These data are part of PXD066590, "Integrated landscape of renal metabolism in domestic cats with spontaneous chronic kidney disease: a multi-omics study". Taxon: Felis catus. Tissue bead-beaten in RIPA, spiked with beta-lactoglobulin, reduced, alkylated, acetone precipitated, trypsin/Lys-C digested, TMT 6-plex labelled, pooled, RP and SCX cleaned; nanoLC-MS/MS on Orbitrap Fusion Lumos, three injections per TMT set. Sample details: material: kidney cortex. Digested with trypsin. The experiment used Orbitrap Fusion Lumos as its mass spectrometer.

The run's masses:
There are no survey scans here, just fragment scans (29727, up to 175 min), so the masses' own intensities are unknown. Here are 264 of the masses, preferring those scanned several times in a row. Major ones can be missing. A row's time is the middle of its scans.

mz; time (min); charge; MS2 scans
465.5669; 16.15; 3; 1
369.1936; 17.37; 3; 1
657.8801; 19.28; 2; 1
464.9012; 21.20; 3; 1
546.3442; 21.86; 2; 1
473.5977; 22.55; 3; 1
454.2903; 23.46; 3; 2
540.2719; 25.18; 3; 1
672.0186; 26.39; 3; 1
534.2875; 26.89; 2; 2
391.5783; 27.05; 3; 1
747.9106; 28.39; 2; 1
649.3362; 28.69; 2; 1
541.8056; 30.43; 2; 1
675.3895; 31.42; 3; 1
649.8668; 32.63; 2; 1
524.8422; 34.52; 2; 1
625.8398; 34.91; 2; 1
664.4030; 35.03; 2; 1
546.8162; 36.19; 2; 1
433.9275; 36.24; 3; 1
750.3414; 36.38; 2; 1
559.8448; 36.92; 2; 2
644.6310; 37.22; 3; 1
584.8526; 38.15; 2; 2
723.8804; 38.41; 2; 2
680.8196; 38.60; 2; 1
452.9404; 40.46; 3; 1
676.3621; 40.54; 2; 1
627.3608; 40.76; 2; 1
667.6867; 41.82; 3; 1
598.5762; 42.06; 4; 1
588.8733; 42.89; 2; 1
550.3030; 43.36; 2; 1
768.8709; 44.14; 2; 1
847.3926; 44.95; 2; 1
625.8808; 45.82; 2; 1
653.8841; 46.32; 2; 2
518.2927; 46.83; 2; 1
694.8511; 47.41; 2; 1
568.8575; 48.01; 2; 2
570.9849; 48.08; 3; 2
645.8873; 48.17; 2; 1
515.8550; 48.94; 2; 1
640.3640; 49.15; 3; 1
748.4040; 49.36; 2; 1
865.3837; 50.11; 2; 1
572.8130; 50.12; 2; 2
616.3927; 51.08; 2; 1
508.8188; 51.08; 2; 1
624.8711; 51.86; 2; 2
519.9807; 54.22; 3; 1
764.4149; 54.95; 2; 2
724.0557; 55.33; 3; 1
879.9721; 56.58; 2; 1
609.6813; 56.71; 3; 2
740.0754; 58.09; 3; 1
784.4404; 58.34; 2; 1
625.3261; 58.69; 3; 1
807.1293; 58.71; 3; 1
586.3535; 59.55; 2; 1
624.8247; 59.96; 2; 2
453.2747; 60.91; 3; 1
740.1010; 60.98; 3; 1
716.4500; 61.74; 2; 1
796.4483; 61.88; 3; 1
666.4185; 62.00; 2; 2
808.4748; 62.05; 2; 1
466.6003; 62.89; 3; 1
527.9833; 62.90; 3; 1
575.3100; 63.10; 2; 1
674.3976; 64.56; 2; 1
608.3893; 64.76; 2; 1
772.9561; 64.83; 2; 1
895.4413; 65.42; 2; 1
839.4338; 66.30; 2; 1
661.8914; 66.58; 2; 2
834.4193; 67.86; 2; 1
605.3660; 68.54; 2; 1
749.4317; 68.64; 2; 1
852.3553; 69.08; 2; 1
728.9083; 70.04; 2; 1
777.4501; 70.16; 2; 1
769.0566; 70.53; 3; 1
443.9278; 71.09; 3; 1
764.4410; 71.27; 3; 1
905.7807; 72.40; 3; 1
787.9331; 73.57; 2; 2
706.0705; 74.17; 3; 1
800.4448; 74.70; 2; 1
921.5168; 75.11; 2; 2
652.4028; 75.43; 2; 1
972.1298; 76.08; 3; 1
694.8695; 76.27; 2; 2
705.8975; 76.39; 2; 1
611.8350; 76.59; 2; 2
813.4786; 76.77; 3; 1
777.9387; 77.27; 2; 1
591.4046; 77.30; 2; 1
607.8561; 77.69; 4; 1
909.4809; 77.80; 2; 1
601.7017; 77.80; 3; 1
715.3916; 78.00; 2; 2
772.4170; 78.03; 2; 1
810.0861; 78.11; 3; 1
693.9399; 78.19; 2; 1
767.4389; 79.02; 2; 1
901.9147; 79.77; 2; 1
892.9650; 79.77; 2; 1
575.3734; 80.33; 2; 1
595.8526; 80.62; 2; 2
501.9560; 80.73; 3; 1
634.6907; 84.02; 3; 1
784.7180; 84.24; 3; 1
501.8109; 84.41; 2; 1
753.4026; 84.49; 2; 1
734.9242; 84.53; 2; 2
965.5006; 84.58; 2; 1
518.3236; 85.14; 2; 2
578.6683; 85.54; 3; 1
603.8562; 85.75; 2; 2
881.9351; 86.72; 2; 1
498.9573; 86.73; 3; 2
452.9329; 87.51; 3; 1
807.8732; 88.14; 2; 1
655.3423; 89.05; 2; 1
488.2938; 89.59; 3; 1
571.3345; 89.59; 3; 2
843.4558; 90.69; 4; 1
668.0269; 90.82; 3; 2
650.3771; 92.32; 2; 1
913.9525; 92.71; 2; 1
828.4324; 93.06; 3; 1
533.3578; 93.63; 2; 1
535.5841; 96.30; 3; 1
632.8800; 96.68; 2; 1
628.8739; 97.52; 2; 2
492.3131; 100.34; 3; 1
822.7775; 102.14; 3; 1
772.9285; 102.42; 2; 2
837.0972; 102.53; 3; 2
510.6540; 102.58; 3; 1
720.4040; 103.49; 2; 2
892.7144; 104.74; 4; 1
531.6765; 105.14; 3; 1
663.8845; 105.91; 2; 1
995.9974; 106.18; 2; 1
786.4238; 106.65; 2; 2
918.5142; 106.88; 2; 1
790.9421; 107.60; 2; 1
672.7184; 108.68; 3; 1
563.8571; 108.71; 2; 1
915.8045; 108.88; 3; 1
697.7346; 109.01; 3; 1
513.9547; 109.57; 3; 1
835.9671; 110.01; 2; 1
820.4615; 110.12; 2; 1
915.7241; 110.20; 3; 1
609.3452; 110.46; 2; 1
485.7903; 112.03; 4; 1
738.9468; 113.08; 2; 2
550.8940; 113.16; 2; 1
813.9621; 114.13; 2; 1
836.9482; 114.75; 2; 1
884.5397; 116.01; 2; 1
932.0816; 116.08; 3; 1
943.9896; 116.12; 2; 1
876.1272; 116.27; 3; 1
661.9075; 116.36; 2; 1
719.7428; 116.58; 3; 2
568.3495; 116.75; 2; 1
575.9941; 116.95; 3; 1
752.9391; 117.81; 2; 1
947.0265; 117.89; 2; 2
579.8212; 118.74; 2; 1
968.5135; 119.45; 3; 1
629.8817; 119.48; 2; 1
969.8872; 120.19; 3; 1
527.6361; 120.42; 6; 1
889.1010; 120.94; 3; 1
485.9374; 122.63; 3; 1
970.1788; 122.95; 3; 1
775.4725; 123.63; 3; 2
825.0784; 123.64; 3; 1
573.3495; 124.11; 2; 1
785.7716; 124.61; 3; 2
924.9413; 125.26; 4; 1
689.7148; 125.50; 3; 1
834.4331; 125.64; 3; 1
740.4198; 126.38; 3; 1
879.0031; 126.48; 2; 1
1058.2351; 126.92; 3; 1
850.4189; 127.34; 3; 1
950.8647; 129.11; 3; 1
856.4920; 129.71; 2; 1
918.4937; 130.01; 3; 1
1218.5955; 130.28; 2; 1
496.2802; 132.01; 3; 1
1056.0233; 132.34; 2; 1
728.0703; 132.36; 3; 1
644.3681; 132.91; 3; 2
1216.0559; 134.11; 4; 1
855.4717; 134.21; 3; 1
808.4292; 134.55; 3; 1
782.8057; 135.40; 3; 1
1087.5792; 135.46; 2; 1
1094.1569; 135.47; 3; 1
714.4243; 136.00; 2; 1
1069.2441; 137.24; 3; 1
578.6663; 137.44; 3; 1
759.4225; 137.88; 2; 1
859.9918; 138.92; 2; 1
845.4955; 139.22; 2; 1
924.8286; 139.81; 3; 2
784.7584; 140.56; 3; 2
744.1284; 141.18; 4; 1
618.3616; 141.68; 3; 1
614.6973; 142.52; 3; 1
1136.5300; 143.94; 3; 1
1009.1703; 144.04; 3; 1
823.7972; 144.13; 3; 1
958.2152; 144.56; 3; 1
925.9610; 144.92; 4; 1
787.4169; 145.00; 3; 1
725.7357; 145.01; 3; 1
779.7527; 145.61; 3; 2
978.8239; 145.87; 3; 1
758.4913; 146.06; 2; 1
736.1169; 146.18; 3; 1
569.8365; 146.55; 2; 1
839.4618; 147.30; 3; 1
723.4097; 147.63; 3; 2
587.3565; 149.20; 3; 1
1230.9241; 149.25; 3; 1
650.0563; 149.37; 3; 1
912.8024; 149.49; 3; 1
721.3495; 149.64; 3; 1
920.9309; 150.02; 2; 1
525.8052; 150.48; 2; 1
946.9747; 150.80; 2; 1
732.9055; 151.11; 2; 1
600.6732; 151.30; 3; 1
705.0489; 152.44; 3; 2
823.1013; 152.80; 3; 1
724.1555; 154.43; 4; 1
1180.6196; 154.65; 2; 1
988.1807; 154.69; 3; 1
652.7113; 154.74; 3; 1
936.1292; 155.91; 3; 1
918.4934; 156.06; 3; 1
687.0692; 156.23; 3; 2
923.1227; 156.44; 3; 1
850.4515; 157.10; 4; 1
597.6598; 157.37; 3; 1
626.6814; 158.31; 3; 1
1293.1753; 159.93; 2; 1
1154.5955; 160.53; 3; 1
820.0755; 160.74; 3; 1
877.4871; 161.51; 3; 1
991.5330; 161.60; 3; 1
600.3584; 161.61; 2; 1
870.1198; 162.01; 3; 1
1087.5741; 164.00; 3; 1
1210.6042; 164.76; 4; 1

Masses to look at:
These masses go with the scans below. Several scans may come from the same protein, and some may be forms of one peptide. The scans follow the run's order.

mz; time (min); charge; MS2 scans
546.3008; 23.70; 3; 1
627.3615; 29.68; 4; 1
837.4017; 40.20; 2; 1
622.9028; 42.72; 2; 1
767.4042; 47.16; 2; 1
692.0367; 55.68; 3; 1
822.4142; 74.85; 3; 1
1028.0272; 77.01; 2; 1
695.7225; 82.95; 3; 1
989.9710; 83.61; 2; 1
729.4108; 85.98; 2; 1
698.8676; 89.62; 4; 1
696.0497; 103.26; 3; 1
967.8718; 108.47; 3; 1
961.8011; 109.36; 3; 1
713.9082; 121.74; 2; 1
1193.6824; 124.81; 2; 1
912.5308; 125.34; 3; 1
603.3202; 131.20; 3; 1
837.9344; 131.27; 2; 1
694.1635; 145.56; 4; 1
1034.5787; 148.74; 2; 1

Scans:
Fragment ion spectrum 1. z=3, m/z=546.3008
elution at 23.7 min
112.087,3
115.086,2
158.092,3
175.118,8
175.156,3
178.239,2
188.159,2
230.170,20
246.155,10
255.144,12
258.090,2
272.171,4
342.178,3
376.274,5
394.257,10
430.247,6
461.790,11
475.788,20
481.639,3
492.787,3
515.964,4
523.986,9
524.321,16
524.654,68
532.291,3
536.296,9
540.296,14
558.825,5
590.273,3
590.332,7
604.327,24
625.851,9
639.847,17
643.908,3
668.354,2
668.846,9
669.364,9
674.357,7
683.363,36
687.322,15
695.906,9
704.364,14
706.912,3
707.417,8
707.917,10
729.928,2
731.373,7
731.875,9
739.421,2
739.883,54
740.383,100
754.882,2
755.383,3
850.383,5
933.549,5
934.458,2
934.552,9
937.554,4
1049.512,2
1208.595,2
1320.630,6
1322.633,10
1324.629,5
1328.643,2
Annotated peaks: nothing assigned
Best hit: unassigned

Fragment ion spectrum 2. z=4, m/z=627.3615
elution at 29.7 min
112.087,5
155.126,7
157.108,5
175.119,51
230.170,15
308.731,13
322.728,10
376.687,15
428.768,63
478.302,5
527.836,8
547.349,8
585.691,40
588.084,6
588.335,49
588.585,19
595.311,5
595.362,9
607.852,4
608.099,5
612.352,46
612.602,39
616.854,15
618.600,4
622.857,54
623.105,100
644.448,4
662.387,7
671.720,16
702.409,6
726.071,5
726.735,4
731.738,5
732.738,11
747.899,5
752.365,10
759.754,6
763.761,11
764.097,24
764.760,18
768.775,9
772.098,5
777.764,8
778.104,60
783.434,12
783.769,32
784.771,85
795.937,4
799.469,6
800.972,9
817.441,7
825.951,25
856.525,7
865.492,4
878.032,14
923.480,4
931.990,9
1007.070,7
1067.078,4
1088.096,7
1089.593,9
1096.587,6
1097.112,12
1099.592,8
Annotated peaks:
175.119: y1
752.365: y5
376.687: y5^2
825.951: y11^2
931.990: y13^2
644.448: b2
322.728: b2^2
856.525: b4
428.768: b4^2
478.302: b5^2
527.836: b6^2
547.349: b9^3
878.032: b10^2
585.691: b10^3
1007.070: b12^2
671.720: b12^3
726.071: b13^3
778.104: b14^3
157.108: y1-H2O
817.441: y11-NH3^2
923.480: y13-NH3^2
622.857: precursor-H2O^4
623.105: precursor-NH3^4
112.087: R-NH3 immonium
230.170: intact tag
Best hit: [TMT6plex]-GK[TMT6plex]PDVVVK[TMT6plex]EDEEYRR - confident, 99%
Source protein: Acetyl-CoA acetyltransferase, mitochondrial (ACAT1, A0ABI7XE45)

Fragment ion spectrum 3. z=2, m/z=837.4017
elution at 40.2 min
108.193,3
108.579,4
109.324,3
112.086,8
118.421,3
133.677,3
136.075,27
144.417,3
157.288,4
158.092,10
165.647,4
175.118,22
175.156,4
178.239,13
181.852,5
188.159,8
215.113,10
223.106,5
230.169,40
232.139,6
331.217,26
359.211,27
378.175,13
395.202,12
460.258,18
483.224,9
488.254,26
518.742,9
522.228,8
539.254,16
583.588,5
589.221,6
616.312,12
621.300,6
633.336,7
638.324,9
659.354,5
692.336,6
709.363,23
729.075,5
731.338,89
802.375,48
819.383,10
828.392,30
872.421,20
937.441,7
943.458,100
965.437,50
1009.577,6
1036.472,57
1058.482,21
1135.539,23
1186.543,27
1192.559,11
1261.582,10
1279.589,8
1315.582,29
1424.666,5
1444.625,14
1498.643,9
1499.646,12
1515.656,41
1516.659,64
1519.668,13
Annotated peaks:
175.118: y1
232.139: y2
395.202: y3
539.254: y5
638.324: y6
709.363: y7
872.421: y8
943.458: y9
1058.482: y10
1186.543: y11
1315.582: y12
359.211: b1
488.254: b2
616.312: b3
731.338: b4
802.375: b5
965.437: b6
1036.472: b7
1135.539: b8
1192.559: b9
1279.589: b10
158.092: y1-NH3
215.113: y2-NH3
378.175: y3-NH3
522.228: y5-NH3
621.300: y6-NH3
692.336: y7-NH3
1261.582: b10-H2O
331.217: a1
460.258: a2
937.441: a6
828.392: precursor-H2O^2
112.086: R-NH3 immonium
136.075: Y immonium
230.169: intact tag
Best hit: [TMT6plex]-EEQDAYAVGSYGR - confident, 99%
Source protein: Acetyl-CoA acetyltransferase, mitochondrial (ACAT1, A0ABI7XE45)

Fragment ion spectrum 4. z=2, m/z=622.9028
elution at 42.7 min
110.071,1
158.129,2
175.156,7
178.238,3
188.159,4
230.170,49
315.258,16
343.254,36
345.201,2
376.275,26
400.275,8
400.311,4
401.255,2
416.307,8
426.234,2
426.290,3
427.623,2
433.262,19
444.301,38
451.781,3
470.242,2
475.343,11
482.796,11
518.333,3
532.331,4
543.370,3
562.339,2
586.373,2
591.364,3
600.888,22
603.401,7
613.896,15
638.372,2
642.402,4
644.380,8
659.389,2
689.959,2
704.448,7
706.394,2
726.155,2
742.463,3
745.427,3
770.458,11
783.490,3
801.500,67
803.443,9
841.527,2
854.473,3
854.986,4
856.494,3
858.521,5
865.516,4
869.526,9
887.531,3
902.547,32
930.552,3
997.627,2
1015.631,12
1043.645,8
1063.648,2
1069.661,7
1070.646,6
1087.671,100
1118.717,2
Annotated peaks:
376.275: y1
475.343: y2
603.401: y3
704.448: y4
801.500: y5
401.255: y5^2
902.547: y6
451.781: y6^2
343.254: b1
444.301: b2
642.402: b4
770.458: b5
869.526: b6
586.373: y3-NH3
783.490: y5-H2O
426.290: b2-H2O
315.258: a1
416.307: a2
742.463: a5
841.527: a6
613.896: precursor-H2O^2
426.234: internal-PTQV
230.170: intact tag
Best hit: [TMT6plex]-LTPTQVK[TMT6plex] - confident, 99%
Source protein: Phosphatidylethanolamine-binding protein 1 (PEBP1, A0ABI7Z938)

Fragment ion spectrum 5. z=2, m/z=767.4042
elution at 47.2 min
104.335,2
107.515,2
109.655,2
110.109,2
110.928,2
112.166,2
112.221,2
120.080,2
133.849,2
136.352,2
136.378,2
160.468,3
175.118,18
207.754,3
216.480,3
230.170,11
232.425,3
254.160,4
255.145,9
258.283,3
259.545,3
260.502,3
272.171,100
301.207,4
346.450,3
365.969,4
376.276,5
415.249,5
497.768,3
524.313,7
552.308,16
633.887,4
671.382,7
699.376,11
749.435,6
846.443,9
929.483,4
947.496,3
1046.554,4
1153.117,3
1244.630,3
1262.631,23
Annotated peaks:
175.118: y1
272.171: y2
301.207: b1
415.249: b2
552.308: b3
699.376: b4
846.443: b5
947.496: b6
1046.554: b7
1262.631: b9
254.160: y2-H2O
255.145: y2-NH3
929.483: b6-H2O
1244.630: b9-H2O
524.313: a3
671.382: a4
120.080: F immonium
230.170: intact tag
Best hit: [TMT6plex]-ANHFFTVTDPR - confident, 99%
Source protein: Sidoreflexin (SFXN1, A0ABI7ZQY0)

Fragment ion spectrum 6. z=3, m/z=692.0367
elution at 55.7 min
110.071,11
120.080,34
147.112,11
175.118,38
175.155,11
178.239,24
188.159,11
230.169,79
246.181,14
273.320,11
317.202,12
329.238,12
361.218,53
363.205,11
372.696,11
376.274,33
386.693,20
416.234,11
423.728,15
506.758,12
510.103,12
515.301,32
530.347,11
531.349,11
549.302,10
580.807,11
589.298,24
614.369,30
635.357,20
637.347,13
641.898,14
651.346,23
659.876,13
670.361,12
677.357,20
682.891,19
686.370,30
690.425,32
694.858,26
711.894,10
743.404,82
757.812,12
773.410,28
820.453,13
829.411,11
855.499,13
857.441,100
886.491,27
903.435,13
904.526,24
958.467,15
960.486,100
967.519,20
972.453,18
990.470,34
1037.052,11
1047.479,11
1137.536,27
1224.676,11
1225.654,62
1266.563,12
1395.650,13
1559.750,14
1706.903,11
Annotated peaks:
175.118: y1
361.218: y3
686.370: y6
773.410: y7
886.491: y8
743.404: y13^2
589.298: b3
423.728: b5^2
651.346: b9^2
694.858: b10^2
857.441: b13^2
829.411: b5-NH3
958.467: b6-NH3
230.169: intact tag
Best hit: [TMT6plex]-TEETRENVISPLDVSR - confident, 99%
Source protein: LDL receptor related protein associated protein 1 (LRPAP1, A0ABI7ZB08)

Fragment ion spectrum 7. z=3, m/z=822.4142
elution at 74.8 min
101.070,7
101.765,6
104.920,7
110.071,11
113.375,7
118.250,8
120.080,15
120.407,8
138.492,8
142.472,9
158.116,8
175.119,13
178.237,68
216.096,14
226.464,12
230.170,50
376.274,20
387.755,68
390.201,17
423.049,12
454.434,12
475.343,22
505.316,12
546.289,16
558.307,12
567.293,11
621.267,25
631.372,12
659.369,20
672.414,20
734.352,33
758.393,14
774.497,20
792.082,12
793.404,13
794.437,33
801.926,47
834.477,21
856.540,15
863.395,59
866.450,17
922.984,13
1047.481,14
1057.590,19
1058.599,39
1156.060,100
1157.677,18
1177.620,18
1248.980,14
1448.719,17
Annotated peaks:
376.274: y1
505.316: y2
774.497: y4
387.755: y4^2
1177.620: y8
801.926: y12^2
866.450: y13^2
922.984: y14^2
390.201: b1
621.267: b3
734.352: b4
863.395: b5
1047.481: b7
793.404: y12-NH3^2
101.070: Q immonium
230.170: intact tag
Best hit: [TMT6plex]-C[Carbamidomethyl]C[Carbamidomethyl]ALEPSLQGAC[Carbamidomethyl]DIREK[TMT6plex] - confident, 99%
Source protein: D-aspartate oxidase (DDO, A0ABI7VYI5)

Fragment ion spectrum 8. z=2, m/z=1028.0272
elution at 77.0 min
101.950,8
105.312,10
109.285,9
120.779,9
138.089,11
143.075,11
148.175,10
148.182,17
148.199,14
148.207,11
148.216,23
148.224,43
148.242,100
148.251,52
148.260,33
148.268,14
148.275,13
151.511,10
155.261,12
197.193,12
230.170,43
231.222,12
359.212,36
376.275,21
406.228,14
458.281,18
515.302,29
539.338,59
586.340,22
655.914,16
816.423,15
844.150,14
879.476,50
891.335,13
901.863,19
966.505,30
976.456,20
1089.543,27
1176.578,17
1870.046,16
Annotated peaks:
376.275: y1
539.338: y2
879.476: y5
966.505: y6
359.212: b1
458.281: b2
515.302: b3
586.340: b4
816.423: b6
976.456: b7
1089.543: b8
1176.578: b9
230.170: intact tag
Best hit: [TMT6plex]-EVGATEC[Carbamidomethyl]ISPQDYK[TMT6plex] - confident, 99%
Source protein: alcohol dehydrogenase (ADH1C, A0ABI7ZWV5)

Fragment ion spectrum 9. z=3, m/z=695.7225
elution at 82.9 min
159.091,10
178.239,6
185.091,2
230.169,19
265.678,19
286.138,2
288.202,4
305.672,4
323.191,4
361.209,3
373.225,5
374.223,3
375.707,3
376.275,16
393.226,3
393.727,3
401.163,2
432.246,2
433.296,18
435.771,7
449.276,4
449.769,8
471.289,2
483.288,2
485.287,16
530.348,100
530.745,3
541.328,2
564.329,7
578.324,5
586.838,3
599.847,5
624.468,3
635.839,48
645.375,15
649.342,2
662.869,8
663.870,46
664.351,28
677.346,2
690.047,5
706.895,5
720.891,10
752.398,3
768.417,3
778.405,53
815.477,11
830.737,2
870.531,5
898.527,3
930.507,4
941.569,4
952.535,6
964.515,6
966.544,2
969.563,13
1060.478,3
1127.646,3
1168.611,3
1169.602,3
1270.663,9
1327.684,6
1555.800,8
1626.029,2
Annotated peaks:
376.275: y1
433.296: y2
530.348: y3
265.678: y3^2
645.375: y4
323.191: y4^2
815.477: y6
930.507: y7
393.226: b5^2
898.527: b6
449.769: b6^2
969.563: b7
485.287: b7^2
578.324: b8^2
1270.663: b9
635.839: b9^2
1327.684: b10
664.351: b10^2
720.891: b11^2
1555.800: b12
778.405: b12^2
1169.602: y9-H2O
483.288: b2-NH3
768.417: b5-NH3
952.535: b7-NH3
870.531: a6
941.569: a7
690.047: precursor-NH3^3
286.138: internal-PTS
401.163: internal-DGLD
159.091: W immonium
230.169: intact tag
Best hit: [TMT6plex]-NRPTSIAWDGLDPGK[TMT6plex] - confident, 99%
Source protein: Phosphatidylethanolamine-binding protein 1 (PEBP1, A0ABI7Z938)

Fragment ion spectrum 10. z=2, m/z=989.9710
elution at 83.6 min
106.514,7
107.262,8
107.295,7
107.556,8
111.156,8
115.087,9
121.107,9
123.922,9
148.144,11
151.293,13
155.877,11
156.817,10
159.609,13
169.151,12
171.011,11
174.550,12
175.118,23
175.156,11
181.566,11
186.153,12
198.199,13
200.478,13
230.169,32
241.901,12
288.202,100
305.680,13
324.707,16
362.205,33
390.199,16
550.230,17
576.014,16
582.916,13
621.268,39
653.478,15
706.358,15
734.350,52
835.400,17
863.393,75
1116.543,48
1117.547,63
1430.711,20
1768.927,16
Compared with scan 7, the neutral mass is about 486.29 Da lighter. Shared peaks include scan 7's b1, b3, b4 and b5. Moved by the same mass: scan 7's y4 to 288.202 (y2 here).
Annotated peaks:
175.118: y1
288.202: y2
1116.543: y10
390.199: b1
550.230: b2
621.268: b3
734.350: b4
863.393: b5
706.358: y13-H2O^2
362.205: a1
835.400: a5
230.169: intact tag
1117.547: y10+i
Best hit: [TMT6plex]-C[Carbamidomethyl]C[Carbamidomethyl]ALEPSLQGAC[Carbamidomethyl]DIR - confident, 99%
Source protein: D-aspartate oxidase (DDO, A0ABI7VYI5)

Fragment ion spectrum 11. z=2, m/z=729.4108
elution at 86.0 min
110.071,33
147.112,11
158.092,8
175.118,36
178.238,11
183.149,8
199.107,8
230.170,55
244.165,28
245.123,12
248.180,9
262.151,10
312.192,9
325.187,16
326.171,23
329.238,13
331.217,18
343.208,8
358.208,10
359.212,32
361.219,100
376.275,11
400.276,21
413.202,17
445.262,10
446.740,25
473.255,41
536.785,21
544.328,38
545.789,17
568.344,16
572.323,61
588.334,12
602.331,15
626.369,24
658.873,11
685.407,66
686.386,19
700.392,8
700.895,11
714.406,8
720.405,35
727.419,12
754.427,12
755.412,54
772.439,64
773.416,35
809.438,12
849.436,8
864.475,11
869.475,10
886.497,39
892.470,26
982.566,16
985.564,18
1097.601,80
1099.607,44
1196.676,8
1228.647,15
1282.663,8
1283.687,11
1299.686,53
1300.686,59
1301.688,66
Relative to scan 6, the neutral mass is about 616.28 Da lighter. The peaks in common include that scan's y1, y3, y6, y7 and y8.
Annotated peaks:
175.118: y1
262.151: y2
361.219: y3
686.386: y6
773.416: y7
886.497: y8
985.564: y9
1099.607: y10
359.212: b1
473.255: b2
572.323: b3
685.407: b4
772.439: b5
982.566: b7
1097.601: b8
1196.676: b9
158.092: y1-NH3
245.123: y2-NH3
343.208: y3-H2O
869.475: y8-NH3
754.427: b5-H2O
755.412: b5-NH3
331.217: a1
445.262: a2
544.328: a3
720.405: precursor-H2O^2
326.171: internal-PLD
413.202: internal-SPLD
230.170: intact tag
Best hit: [TMT6plex]-ENVISPLDVSR - confident, 99%
Source protein: LDL receptor related protein associated protein 1 (LRPAP1, A0ABI7ZB08)

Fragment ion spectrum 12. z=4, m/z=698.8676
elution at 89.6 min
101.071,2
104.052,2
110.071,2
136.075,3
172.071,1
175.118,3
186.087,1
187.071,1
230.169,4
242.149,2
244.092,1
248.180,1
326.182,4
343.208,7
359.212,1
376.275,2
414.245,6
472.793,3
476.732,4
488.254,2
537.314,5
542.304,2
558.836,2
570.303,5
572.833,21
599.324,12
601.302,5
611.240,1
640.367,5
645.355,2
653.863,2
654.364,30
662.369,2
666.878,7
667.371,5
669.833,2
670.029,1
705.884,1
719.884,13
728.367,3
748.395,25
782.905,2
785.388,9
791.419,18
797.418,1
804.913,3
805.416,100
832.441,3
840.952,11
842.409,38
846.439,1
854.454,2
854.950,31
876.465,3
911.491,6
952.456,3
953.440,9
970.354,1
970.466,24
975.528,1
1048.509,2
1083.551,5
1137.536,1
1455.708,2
Annotated peaks:
175.118: y1
343.208: y3
414.245: y4
542.304: y5
599.324: y6
728.367: y7
785.388: y8
842.409: y9
970.466: y10
1083.551: y11
359.212: b1
488.254: b2
472.793: b4^2
537.314: b5^2
572.833: b6^2
654.364: b7^2
719.884: b8^2
748.395: b9^2
805.416: b10^2
854.950: b11^2
911.491: b12^2
975.528: b13^2
326.182: y3-NH3
952.456: y10-H2O
953.440: y10-NH3
476.732: y10-H2O^2
645.355: b7-H2O^2
846.439: b11-NH3^2
172.071: internal-GN
186.087: internal-QG
187.071: internal-GE
242.149: internal-LQ
244.092: internal-GGE
101.071: Q immonium
104.052: M immonium
136.075: Y immonium
230.169: intact tag
Best hit: [TMT6plex]-EEVK[TMT6plex]EAYMGNVLQGGEGQAPAR at M+1 - confident, 99%
Source protein: Acetyl-CoA acetyltransferase, mitochondrial (ACAT1, A0ABI7XE45)

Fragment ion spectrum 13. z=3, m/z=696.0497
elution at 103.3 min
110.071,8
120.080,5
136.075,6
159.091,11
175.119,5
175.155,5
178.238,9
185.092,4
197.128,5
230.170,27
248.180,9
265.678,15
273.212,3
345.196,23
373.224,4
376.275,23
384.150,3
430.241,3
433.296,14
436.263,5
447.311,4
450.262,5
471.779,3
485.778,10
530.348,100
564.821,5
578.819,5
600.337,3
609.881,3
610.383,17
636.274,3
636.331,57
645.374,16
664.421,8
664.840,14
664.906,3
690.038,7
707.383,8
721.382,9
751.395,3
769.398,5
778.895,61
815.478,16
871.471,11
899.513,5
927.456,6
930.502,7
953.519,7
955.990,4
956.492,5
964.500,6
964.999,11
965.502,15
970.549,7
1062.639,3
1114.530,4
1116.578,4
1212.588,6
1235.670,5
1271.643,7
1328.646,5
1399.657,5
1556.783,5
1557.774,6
Relative to scan 9, the neutral mass is about 0.98 Da heavier. Recurring here: scan 9's y1, y2, y3, y3^2, y4, y6 and y7. Shifted by that mass, divided by the ion's charge: scan 9's b6 to 899.513, b6^2 to 450.262, b7 to 970.549, b7^2 to 485.778, b8^2 to 578.819.
Annotated peaks:
376.275: y1
433.296: y2
530.348: y3
265.678: y3^2
645.374: y4
815.478: y6
930.502: y7
1116.578: y8
871.471: y14^2
345.196: b1
899.513: b6
450.262: b6^2
970.549: b7
485.778: b7^2
578.819: b8^2
1271.643: b9
636.331: b9^2
664.840: b10^2
721.382: b11^2
1556.783: b12
778.895: b12^2
769.398: b5-NH3
953.519: b7-NH3
690.038: precursor-H2O^3
159.091: W immonium
230.170: intact tag
1557.774: b12+i
Best hit: [TMT6plex]-N[Deamidated]RPTSIAWDGLDPGK[TMT6plex] - confident, 99%
Source protein: Phosphatidylethanolamine-binding protein 1 (PEBP1, A0ABI7Z938)

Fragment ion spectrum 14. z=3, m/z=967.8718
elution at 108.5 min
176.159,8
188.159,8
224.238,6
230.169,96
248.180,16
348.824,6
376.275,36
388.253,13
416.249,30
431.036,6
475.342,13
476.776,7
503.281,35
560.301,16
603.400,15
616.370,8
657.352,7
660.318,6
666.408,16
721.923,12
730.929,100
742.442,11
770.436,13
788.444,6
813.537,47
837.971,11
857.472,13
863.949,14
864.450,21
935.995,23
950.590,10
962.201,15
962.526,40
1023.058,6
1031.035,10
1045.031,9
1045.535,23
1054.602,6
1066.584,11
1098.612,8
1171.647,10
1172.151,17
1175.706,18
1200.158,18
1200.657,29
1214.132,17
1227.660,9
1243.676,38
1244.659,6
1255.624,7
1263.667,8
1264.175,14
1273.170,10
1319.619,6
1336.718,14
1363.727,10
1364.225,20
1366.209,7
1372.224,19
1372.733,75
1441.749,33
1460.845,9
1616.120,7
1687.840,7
Annotated peaks:
376.275: y1
475.342: y2
603.400: y3
813.537: y5
950.590: y6
1175.706: y8
666.408: y9^2
1460.845: y10
730.929: y10^2
788.444: y11^2
837.971: y12^2
1023.058: y15^2
1066.584: y16^2
1171.647: y18^2
1200.158: y19^2
1243.676: y20^2
416.249: b1
503.281: b2
560.301: b3
657.352: b4
770.436: b5
857.472: b6
1098.612: b8
1227.660: b9
1441.749: b11
863.949: b13^2
1045.031: b16^2
1214.132: b19^2
1263.667: b20^2
721.923: y10-H2O^2
388.253: a1
742.442: a5
962.201: precursor-NH3^3
230.169: intact tag
864.450: b13^2+i
1172.151: y18^2+i
1200.657: y19^2+i
1264.175: b20^2+i
Best hit: [TMT6plex]-WSGPLSLQEVDERPQHPLQVK[TMT6plex] - confident, 99%
Source protein: Phosphatidylethanolamine-binding protein 1 (PEBP1, A0ABI7Z938)

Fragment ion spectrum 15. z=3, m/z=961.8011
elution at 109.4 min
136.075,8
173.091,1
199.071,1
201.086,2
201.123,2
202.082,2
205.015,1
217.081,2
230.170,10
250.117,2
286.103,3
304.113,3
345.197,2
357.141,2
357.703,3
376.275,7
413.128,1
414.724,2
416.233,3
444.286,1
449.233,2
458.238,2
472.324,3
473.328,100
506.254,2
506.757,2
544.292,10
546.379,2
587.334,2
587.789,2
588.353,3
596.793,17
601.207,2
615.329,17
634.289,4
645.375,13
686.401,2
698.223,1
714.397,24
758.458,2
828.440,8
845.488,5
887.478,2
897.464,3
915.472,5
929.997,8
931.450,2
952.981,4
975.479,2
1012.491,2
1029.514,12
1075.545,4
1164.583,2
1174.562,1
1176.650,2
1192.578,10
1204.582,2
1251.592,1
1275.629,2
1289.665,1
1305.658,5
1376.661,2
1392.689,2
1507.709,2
Annotated peaks:
376.275: y1
473.328: y2
588.353: y3
645.375: y4
758.458: y5
845.488: y6
1075.545: y8
1204.582: y9
1275.629: y10
1376.661: y11
345.197: b1
416.233: b2
544.292: b3
615.329: b4
714.397: b5
828.440: b6
915.472: b7
1029.514: b8
1192.578: b9
1305.658: b10
1392.689: b11
1507.709: b12
897.464: b7-H2O
1012.491: b8-NH3
1174.562: b9-H2O
587.334: a4
686.401: a5
887.478: a7
1164.583: a9
173.091: internal-TA
199.071: internal-DT-H2O
201.086: internal-AE
201.123: internal-LS
202.082: internal-NS
217.081: internal-DT
286.103: internal-SDT-H2O
304.113: internal-SDT
136.075: Y immonium
230.170: intact tag
Best hit: [TMT6plex]-DAQAVNSNYLSDTAEDDSLGDPK[TMT6plex] - confident, 99%
Source protein: LDL receptor related protein associated protein 1 (LRPAP1, A0ABI7ZB08)

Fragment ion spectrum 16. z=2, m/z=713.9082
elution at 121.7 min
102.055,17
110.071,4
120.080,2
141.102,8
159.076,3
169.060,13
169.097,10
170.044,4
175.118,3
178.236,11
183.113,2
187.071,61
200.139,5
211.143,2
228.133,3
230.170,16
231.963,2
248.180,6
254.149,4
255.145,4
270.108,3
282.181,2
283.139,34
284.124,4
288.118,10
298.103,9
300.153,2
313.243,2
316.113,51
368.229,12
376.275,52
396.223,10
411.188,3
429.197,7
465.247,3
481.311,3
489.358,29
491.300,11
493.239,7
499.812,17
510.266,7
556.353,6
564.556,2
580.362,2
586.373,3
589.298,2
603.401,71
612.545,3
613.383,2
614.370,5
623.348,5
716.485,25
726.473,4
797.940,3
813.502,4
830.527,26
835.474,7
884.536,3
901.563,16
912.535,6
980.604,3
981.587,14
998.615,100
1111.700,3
Annotated peaks:
376.275: y1
489.358: y2
603.401: y3
716.485: y4
830.527: y5
901.563: y6
998.615: y7
499.812: y7^2
1111.700: y8
556.353: y8^2
187.071: b2
316.113: b3
429.197: b4
586.373: y3-NH3
813.502: y5-NH3
884.536: y6-NH3
981.587: y7-NH3
491.300: y7-NH3^2
169.060: b2-H2O
298.103: b3-H2O
411.188: b4-H2O
102.055: a1
159.076: a2
288.118: a3
141.102: internal-PA-CO
169.097: internal-PA
200.139: internal-NI-CO
211.143: internal-LP
228.133: internal-NI
282.181: internal-LPA
283.139: internal-PAN
300.153: internal-GEL
396.223: internal-LPAN
510.266: internal-PANIN
623.348: internal-PANINI
230.170: intact tag
Best hit: [Acetyl]-SGELPANINIK[TMT6plex] - confident, 99%
Source protein: Sidoreflexin (SFXN1, A0ABI7ZQY0)

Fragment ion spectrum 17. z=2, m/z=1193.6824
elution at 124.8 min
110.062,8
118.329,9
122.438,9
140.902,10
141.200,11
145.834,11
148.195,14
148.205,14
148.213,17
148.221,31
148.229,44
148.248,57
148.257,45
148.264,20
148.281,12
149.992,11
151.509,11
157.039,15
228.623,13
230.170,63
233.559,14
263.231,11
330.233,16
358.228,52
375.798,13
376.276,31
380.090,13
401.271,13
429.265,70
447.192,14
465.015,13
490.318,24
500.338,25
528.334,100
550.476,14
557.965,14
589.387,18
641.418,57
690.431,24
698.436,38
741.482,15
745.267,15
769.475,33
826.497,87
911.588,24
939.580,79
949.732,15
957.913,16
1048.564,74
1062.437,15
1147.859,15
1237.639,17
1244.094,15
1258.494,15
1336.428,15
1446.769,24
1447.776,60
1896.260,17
Annotated peaks:
376.276: y1
490.318: y2
589.387: y3
690.431: y4
1048.564: y7
1446.769: y11
358.228: b1
429.265: b2
528.334: b3
641.418: b4
698.436: b5
769.475: b6
826.497: b7
939.580: b8
330.233: a1
401.271: a2
500.338: a3
741.482: a6
911.588: a8
230.170: intact tag
1447.776: y11+i
Best hit: [TMT6plex]-QAVLGAGLPLSTPC[Carbamidomethyl]TTVNK[TMT6plex] at M+1 - confident, 99%
Source protein: Acetyl-CoA acetyltransferase, mitochondrial (ACAT1, A0ABI7XE45)

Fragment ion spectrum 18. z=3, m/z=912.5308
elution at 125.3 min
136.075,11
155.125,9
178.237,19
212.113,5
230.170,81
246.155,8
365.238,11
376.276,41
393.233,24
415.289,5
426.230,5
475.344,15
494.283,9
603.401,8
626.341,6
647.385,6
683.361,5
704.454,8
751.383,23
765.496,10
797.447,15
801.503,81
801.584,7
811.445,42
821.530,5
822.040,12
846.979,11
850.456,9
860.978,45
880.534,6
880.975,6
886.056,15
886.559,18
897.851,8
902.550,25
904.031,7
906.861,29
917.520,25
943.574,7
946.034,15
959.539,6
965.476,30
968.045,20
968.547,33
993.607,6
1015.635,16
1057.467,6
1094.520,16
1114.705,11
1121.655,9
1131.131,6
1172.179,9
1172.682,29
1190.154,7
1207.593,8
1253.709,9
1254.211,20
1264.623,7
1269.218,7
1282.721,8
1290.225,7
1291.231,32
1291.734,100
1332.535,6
Compared with scan 4, the neutral mass is about 1490.78 Da heavier. Recurring here: that scan's y1, y2, y3, y4, y5 and y6.
Annotated peaks:
376.276: y1
475.344: y2
603.401: y3
704.454: y4
801.503: y5
902.550: y6
1015.635: y7
1114.705: y8
821.530: y11^2
886.056: y12^2
943.574: y13^2
1121.655: y17^2
1172.179: y18^2
393.233: b1
494.283: b2
751.383: b5
850.456: b6
965.476: b7
1094.520: b8
1207.593: b9
1264.623: b10
811.445: b11^2
860.978: b12^2
917.520: b13^2
968.045: b14^2
1131.131: b17^2
959.539: b14-NH3^2
365.238: a1
906.861: precursor-NH3^3
415.289: internal-GK[TMT6plex]
136.075: Y immonium
230.170: intact tag
886.559: y12^2+i
968.547: b14^2+i
Best hit: [TMT6plex]-YTGAEVDELGK[TMT6plex]VLTPTQVK[TMT6plex] - confident, 99%
Source protein: Phosphatidylethanolamine-binding protein 1 (PEBP1, A0ABI7Z938)

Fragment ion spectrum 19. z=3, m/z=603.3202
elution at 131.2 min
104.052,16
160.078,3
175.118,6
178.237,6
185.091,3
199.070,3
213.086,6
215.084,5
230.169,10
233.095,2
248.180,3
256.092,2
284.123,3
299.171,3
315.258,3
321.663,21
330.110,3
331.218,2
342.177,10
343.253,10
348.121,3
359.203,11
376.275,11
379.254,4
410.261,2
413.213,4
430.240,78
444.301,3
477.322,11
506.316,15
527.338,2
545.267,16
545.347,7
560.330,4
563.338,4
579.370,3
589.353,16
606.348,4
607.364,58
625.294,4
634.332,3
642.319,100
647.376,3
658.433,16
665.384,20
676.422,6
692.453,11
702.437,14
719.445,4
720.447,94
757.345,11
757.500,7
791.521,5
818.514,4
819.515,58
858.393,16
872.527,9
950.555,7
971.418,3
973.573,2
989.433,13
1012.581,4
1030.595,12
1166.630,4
Annotated peaks:
175.118: y1
359.203: y3
430.240: y4
545.267: y5
642.319: y6
321.663: y6^2
757.345: y7
858.393: y8
989.433: y9
343.253: b1
506.316: b2
607.364: b3
720.447: b4
819.515: b5
950.555: b6
1166.630: b8
342.177: y3-NH3
413.213: y4-NH3
625.294: y6-NH3
971.418: y9-H2O
589.353: b3-H2O
702.437: b4-H2O
315.258: a1
579.370: a3
692.453: a4
791.521: a5
185.091: internal-PS
213.086: internal-DP
215.084: internal-MT-H2O
233.095: internal-MT
284.123: internal-PDA
330.110: internal-MTD-H2O
348.121: internal-MTD
104.052: M immonium
230.169: intact tag
Best hit: [TMT6plex]-LYTLVMTDPDAPSR - confident, 99%
Source protein: Phosphatidylethanolamine-binding protein 1 (PEBP1, A0ABI7Z938)

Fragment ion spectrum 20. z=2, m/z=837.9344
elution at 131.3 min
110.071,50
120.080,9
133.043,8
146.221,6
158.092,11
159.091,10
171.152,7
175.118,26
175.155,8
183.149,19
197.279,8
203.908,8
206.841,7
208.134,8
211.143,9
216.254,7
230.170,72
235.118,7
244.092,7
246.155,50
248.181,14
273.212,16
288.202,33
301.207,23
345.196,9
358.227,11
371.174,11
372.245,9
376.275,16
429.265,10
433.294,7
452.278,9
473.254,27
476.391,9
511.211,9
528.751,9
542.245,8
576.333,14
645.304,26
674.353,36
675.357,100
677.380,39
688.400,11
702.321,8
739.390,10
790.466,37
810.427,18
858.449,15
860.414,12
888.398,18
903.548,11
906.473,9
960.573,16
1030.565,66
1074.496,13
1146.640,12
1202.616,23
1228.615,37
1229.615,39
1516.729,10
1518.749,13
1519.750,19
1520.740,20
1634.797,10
Annotated peaks:
175.118: y1
288.202: y2
688.400: y6
1030.565: y9
1202.616: y11
301.207: b1
358.227: b2
473.254: b3
645.304: b5
702.321: b6
888.398: b7
1074.496: b9
158.092: y1-NH3
273.212: a1
159.091: W immonium
230.170: intact tag
Best hit: [TMT6plex]-AGDGDGWVSLAELR - confident, 99%
Source protein: EF-hand domain-containing protein (RCN3, A0ABI7ZP81)
Likely also present: [TMT6plex]-AAGFTILGANHPIC[Carbamidomethyl]PVMLGDAR, charge 3, m/z 837.44; its peaks: y2 246.155, b2 372.245, b3 429.265, b4 576.333, b5 677.380, b6 790.466, y8 858.449, b7 903.548, b8 960.573, y11 1228.615

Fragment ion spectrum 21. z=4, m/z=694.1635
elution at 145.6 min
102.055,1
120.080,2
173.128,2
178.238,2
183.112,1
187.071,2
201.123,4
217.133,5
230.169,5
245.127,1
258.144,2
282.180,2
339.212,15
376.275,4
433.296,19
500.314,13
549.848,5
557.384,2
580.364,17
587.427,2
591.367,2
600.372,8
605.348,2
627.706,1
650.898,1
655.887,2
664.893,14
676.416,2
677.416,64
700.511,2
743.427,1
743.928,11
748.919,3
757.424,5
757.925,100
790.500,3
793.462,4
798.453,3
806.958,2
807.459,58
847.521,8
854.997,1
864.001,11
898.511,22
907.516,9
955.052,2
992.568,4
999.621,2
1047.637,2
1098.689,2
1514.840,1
Annotated peaks:
376.275: y1
433.296: y2
580.364: y3
677.416: y4
339.212: y4^2
790.500: y5
847.521: y6
1047.637: y8
587.427: b1
700.511: b2
999.621: b5
500.314: b5^2
1098.689: b6
549.848: b6^2
600.372: b7^2
664.893: b8^2
1514.840: b10
757.925: b10^2
807.459: b11^2
864.001: b12^2
907.516: b13^2
992.568: b15^2
591.367: b7-H2O^2
655.887: b8-H2O^2
748.919: b10-H2O^2
798.453: b11-H2O^2
854.997: b12-H2O^2
898.511: b13-H2O^2
955.052: b14-H2O^2
173.128: internal-VT-CO
183.112: internal-VT-H2O
187.071: internal-EG
201.123: internal-VT
217.133: internal-PF-CO
245.127: internal-PF
258.144: internal-SLG
102.055: E immonium
120.080: F immonium
230.169: intact tag
Best hit: [TMT6plex]-K[TMT6plex]LPSDVTEGEVISLGLPFGK[TMT6plex] - confident, 99%
Source protein: Polypyrimidine tract-binding protein 1 (PTBP1, A0ABI8A5M5)

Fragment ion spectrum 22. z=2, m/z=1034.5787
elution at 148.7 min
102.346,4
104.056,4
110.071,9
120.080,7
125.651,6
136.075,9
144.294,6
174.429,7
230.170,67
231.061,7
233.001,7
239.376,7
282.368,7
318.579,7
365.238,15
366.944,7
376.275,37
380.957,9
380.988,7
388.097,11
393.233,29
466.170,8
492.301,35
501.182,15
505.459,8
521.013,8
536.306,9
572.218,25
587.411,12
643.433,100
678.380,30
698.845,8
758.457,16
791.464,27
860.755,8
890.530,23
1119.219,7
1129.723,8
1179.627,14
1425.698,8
Annotated peaks:
376.275: y1
643.433: y4
758.457: y5
393.233: b1
492.301: b2
678.380: b3
791.464: b4
890.530: b5
365.238: a1
136.075: Y immonium
230.170: intact tag
Best hit: [TMT6plex]-YVWLVYEQN[Deamidated]GPLK[TMT6plex] - fairly confident, 90%
Source protein: Phosphatidylethanolamine-binding protein 1 (PEBP1, A0ABI7Z938)

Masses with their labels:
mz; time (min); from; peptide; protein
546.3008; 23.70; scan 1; unassigned; -
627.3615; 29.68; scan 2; [TMT6plex]-GK[TMT6plex]PDVVVK[TMT6plex]EDEEYRR; ACAT1
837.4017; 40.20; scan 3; [TMT6plex]-EEQDAYAVGSYGR; ACAT1
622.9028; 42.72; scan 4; [TMT6plex]-LTPTQVK[TMT6plex]; PEBP1
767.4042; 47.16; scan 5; [TMT6plex]-ANHFFTVTDPR; SFXN1
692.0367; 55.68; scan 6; [TMT6plex]-TEETRENVISPLDVSR; LRPAP1
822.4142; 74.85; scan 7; [TMT6plex]-C[Carbamidomethyl]C[Carbamidomethyl]ALEPSLQGAC[Carbamidomethyl]DIREK[TMT6plex]; DDO
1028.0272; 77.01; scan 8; [TMT6plex]-EVGATEC[Carbamidomethyl]ISPQDYK[TMT6plex]; ADH1C
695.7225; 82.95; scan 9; [TMT6plex]-NRPTSIAWDGLDPGK[TMT6plex]; PEBP1
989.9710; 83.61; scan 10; [TMT6plex]-C[Carbamidomethyl]C[Carbamidomethyl]ALEPSLQGAC[Carbamidomethyl]DIR; DDO
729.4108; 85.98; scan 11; [TMT6plex]-ENVISPLDVSR; LRPAP1
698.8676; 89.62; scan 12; [TMT6plex]-EEVK[TMT6plex]EAYMGNVLQGGEGQAPAR at M+1; ACAT1
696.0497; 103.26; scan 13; [TMT6plex]-N[Deamidated]RPTSIAWDGLDPGK[TMT6plex]; PEBP1
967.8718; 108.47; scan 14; [TMT6plex]-WSGPLSLQEVDERPQHPLQVK[TMT6plex]; PEBP1
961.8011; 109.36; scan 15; [TMT6plex]-DAQAVNSNYLSDTAEDDSLGDPK[TMT6plex]; LRPAP1
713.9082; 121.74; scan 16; [Acetyl]-SGELPANINIK[TMT6plex]; SFXN1
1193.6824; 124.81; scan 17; [TMT6plex]-QAVLGAGLPLSTPC[Carbamidomethyl]TTVNK[TMT6plex] at M+1; ACAT1
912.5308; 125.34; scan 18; [TMT6plex]-YTGAEVDELGK[TMT6plex]VLTPTQVK[TMT6plex]; PEBP1
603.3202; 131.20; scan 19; [TMT6plex]-LYTLVMTDPDAPSR; PEBP1
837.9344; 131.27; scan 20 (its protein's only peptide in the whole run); [TMT6plex]-AGDGDGWVSLAELR; RCN3 (rests on one peptide)
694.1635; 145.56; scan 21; [TMT6plex]-K[TMT6plex]LPSDVTEGEVISLGLPFGK[TMT6plex]; PTBP1
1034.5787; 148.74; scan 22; [TMT6plex]-YVWLVYEQN[Deamidated]GPLK[TMT6plex]; PEBP1

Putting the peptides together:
- Scans 2, 3, 12 and 17: 4 peptides of Acetyl-CoA acetyltransferase, mitochondrial (ACAT1, A0ABI7XE45). These scans cover residues 84-124, 209-221 and 244-258 of its 427 residues.
- Scans 4, 9, 13, 14, 18, 19 and 22: 6 peptides of Phosphatidylethanolamine-binding protein 1 (PEBP1, A0ABI7Z938). These scans cover residues 51-119 and 163-175 of its 230 residues.
- Scans 5 and 16: 2 peptides of Sidoreflexin (SFXN1, A0ABI7ZQY0). These scans cover residues 17-27 and 40-50 of its 337 residues.
- Scans 6, 11 and 15: 3 peptides of LDL receptor related protein associated protein 1 (LRPAP1, A0ABI7ZB08). These scans cover residues 229-251 and 351-366 of its 513 residues.
- Scans 7 and 10: 2 peptides of D-aspartate oxidase (DDO, A0ABI7VYI5). These scans cover residues 291-307 of its 375 residues.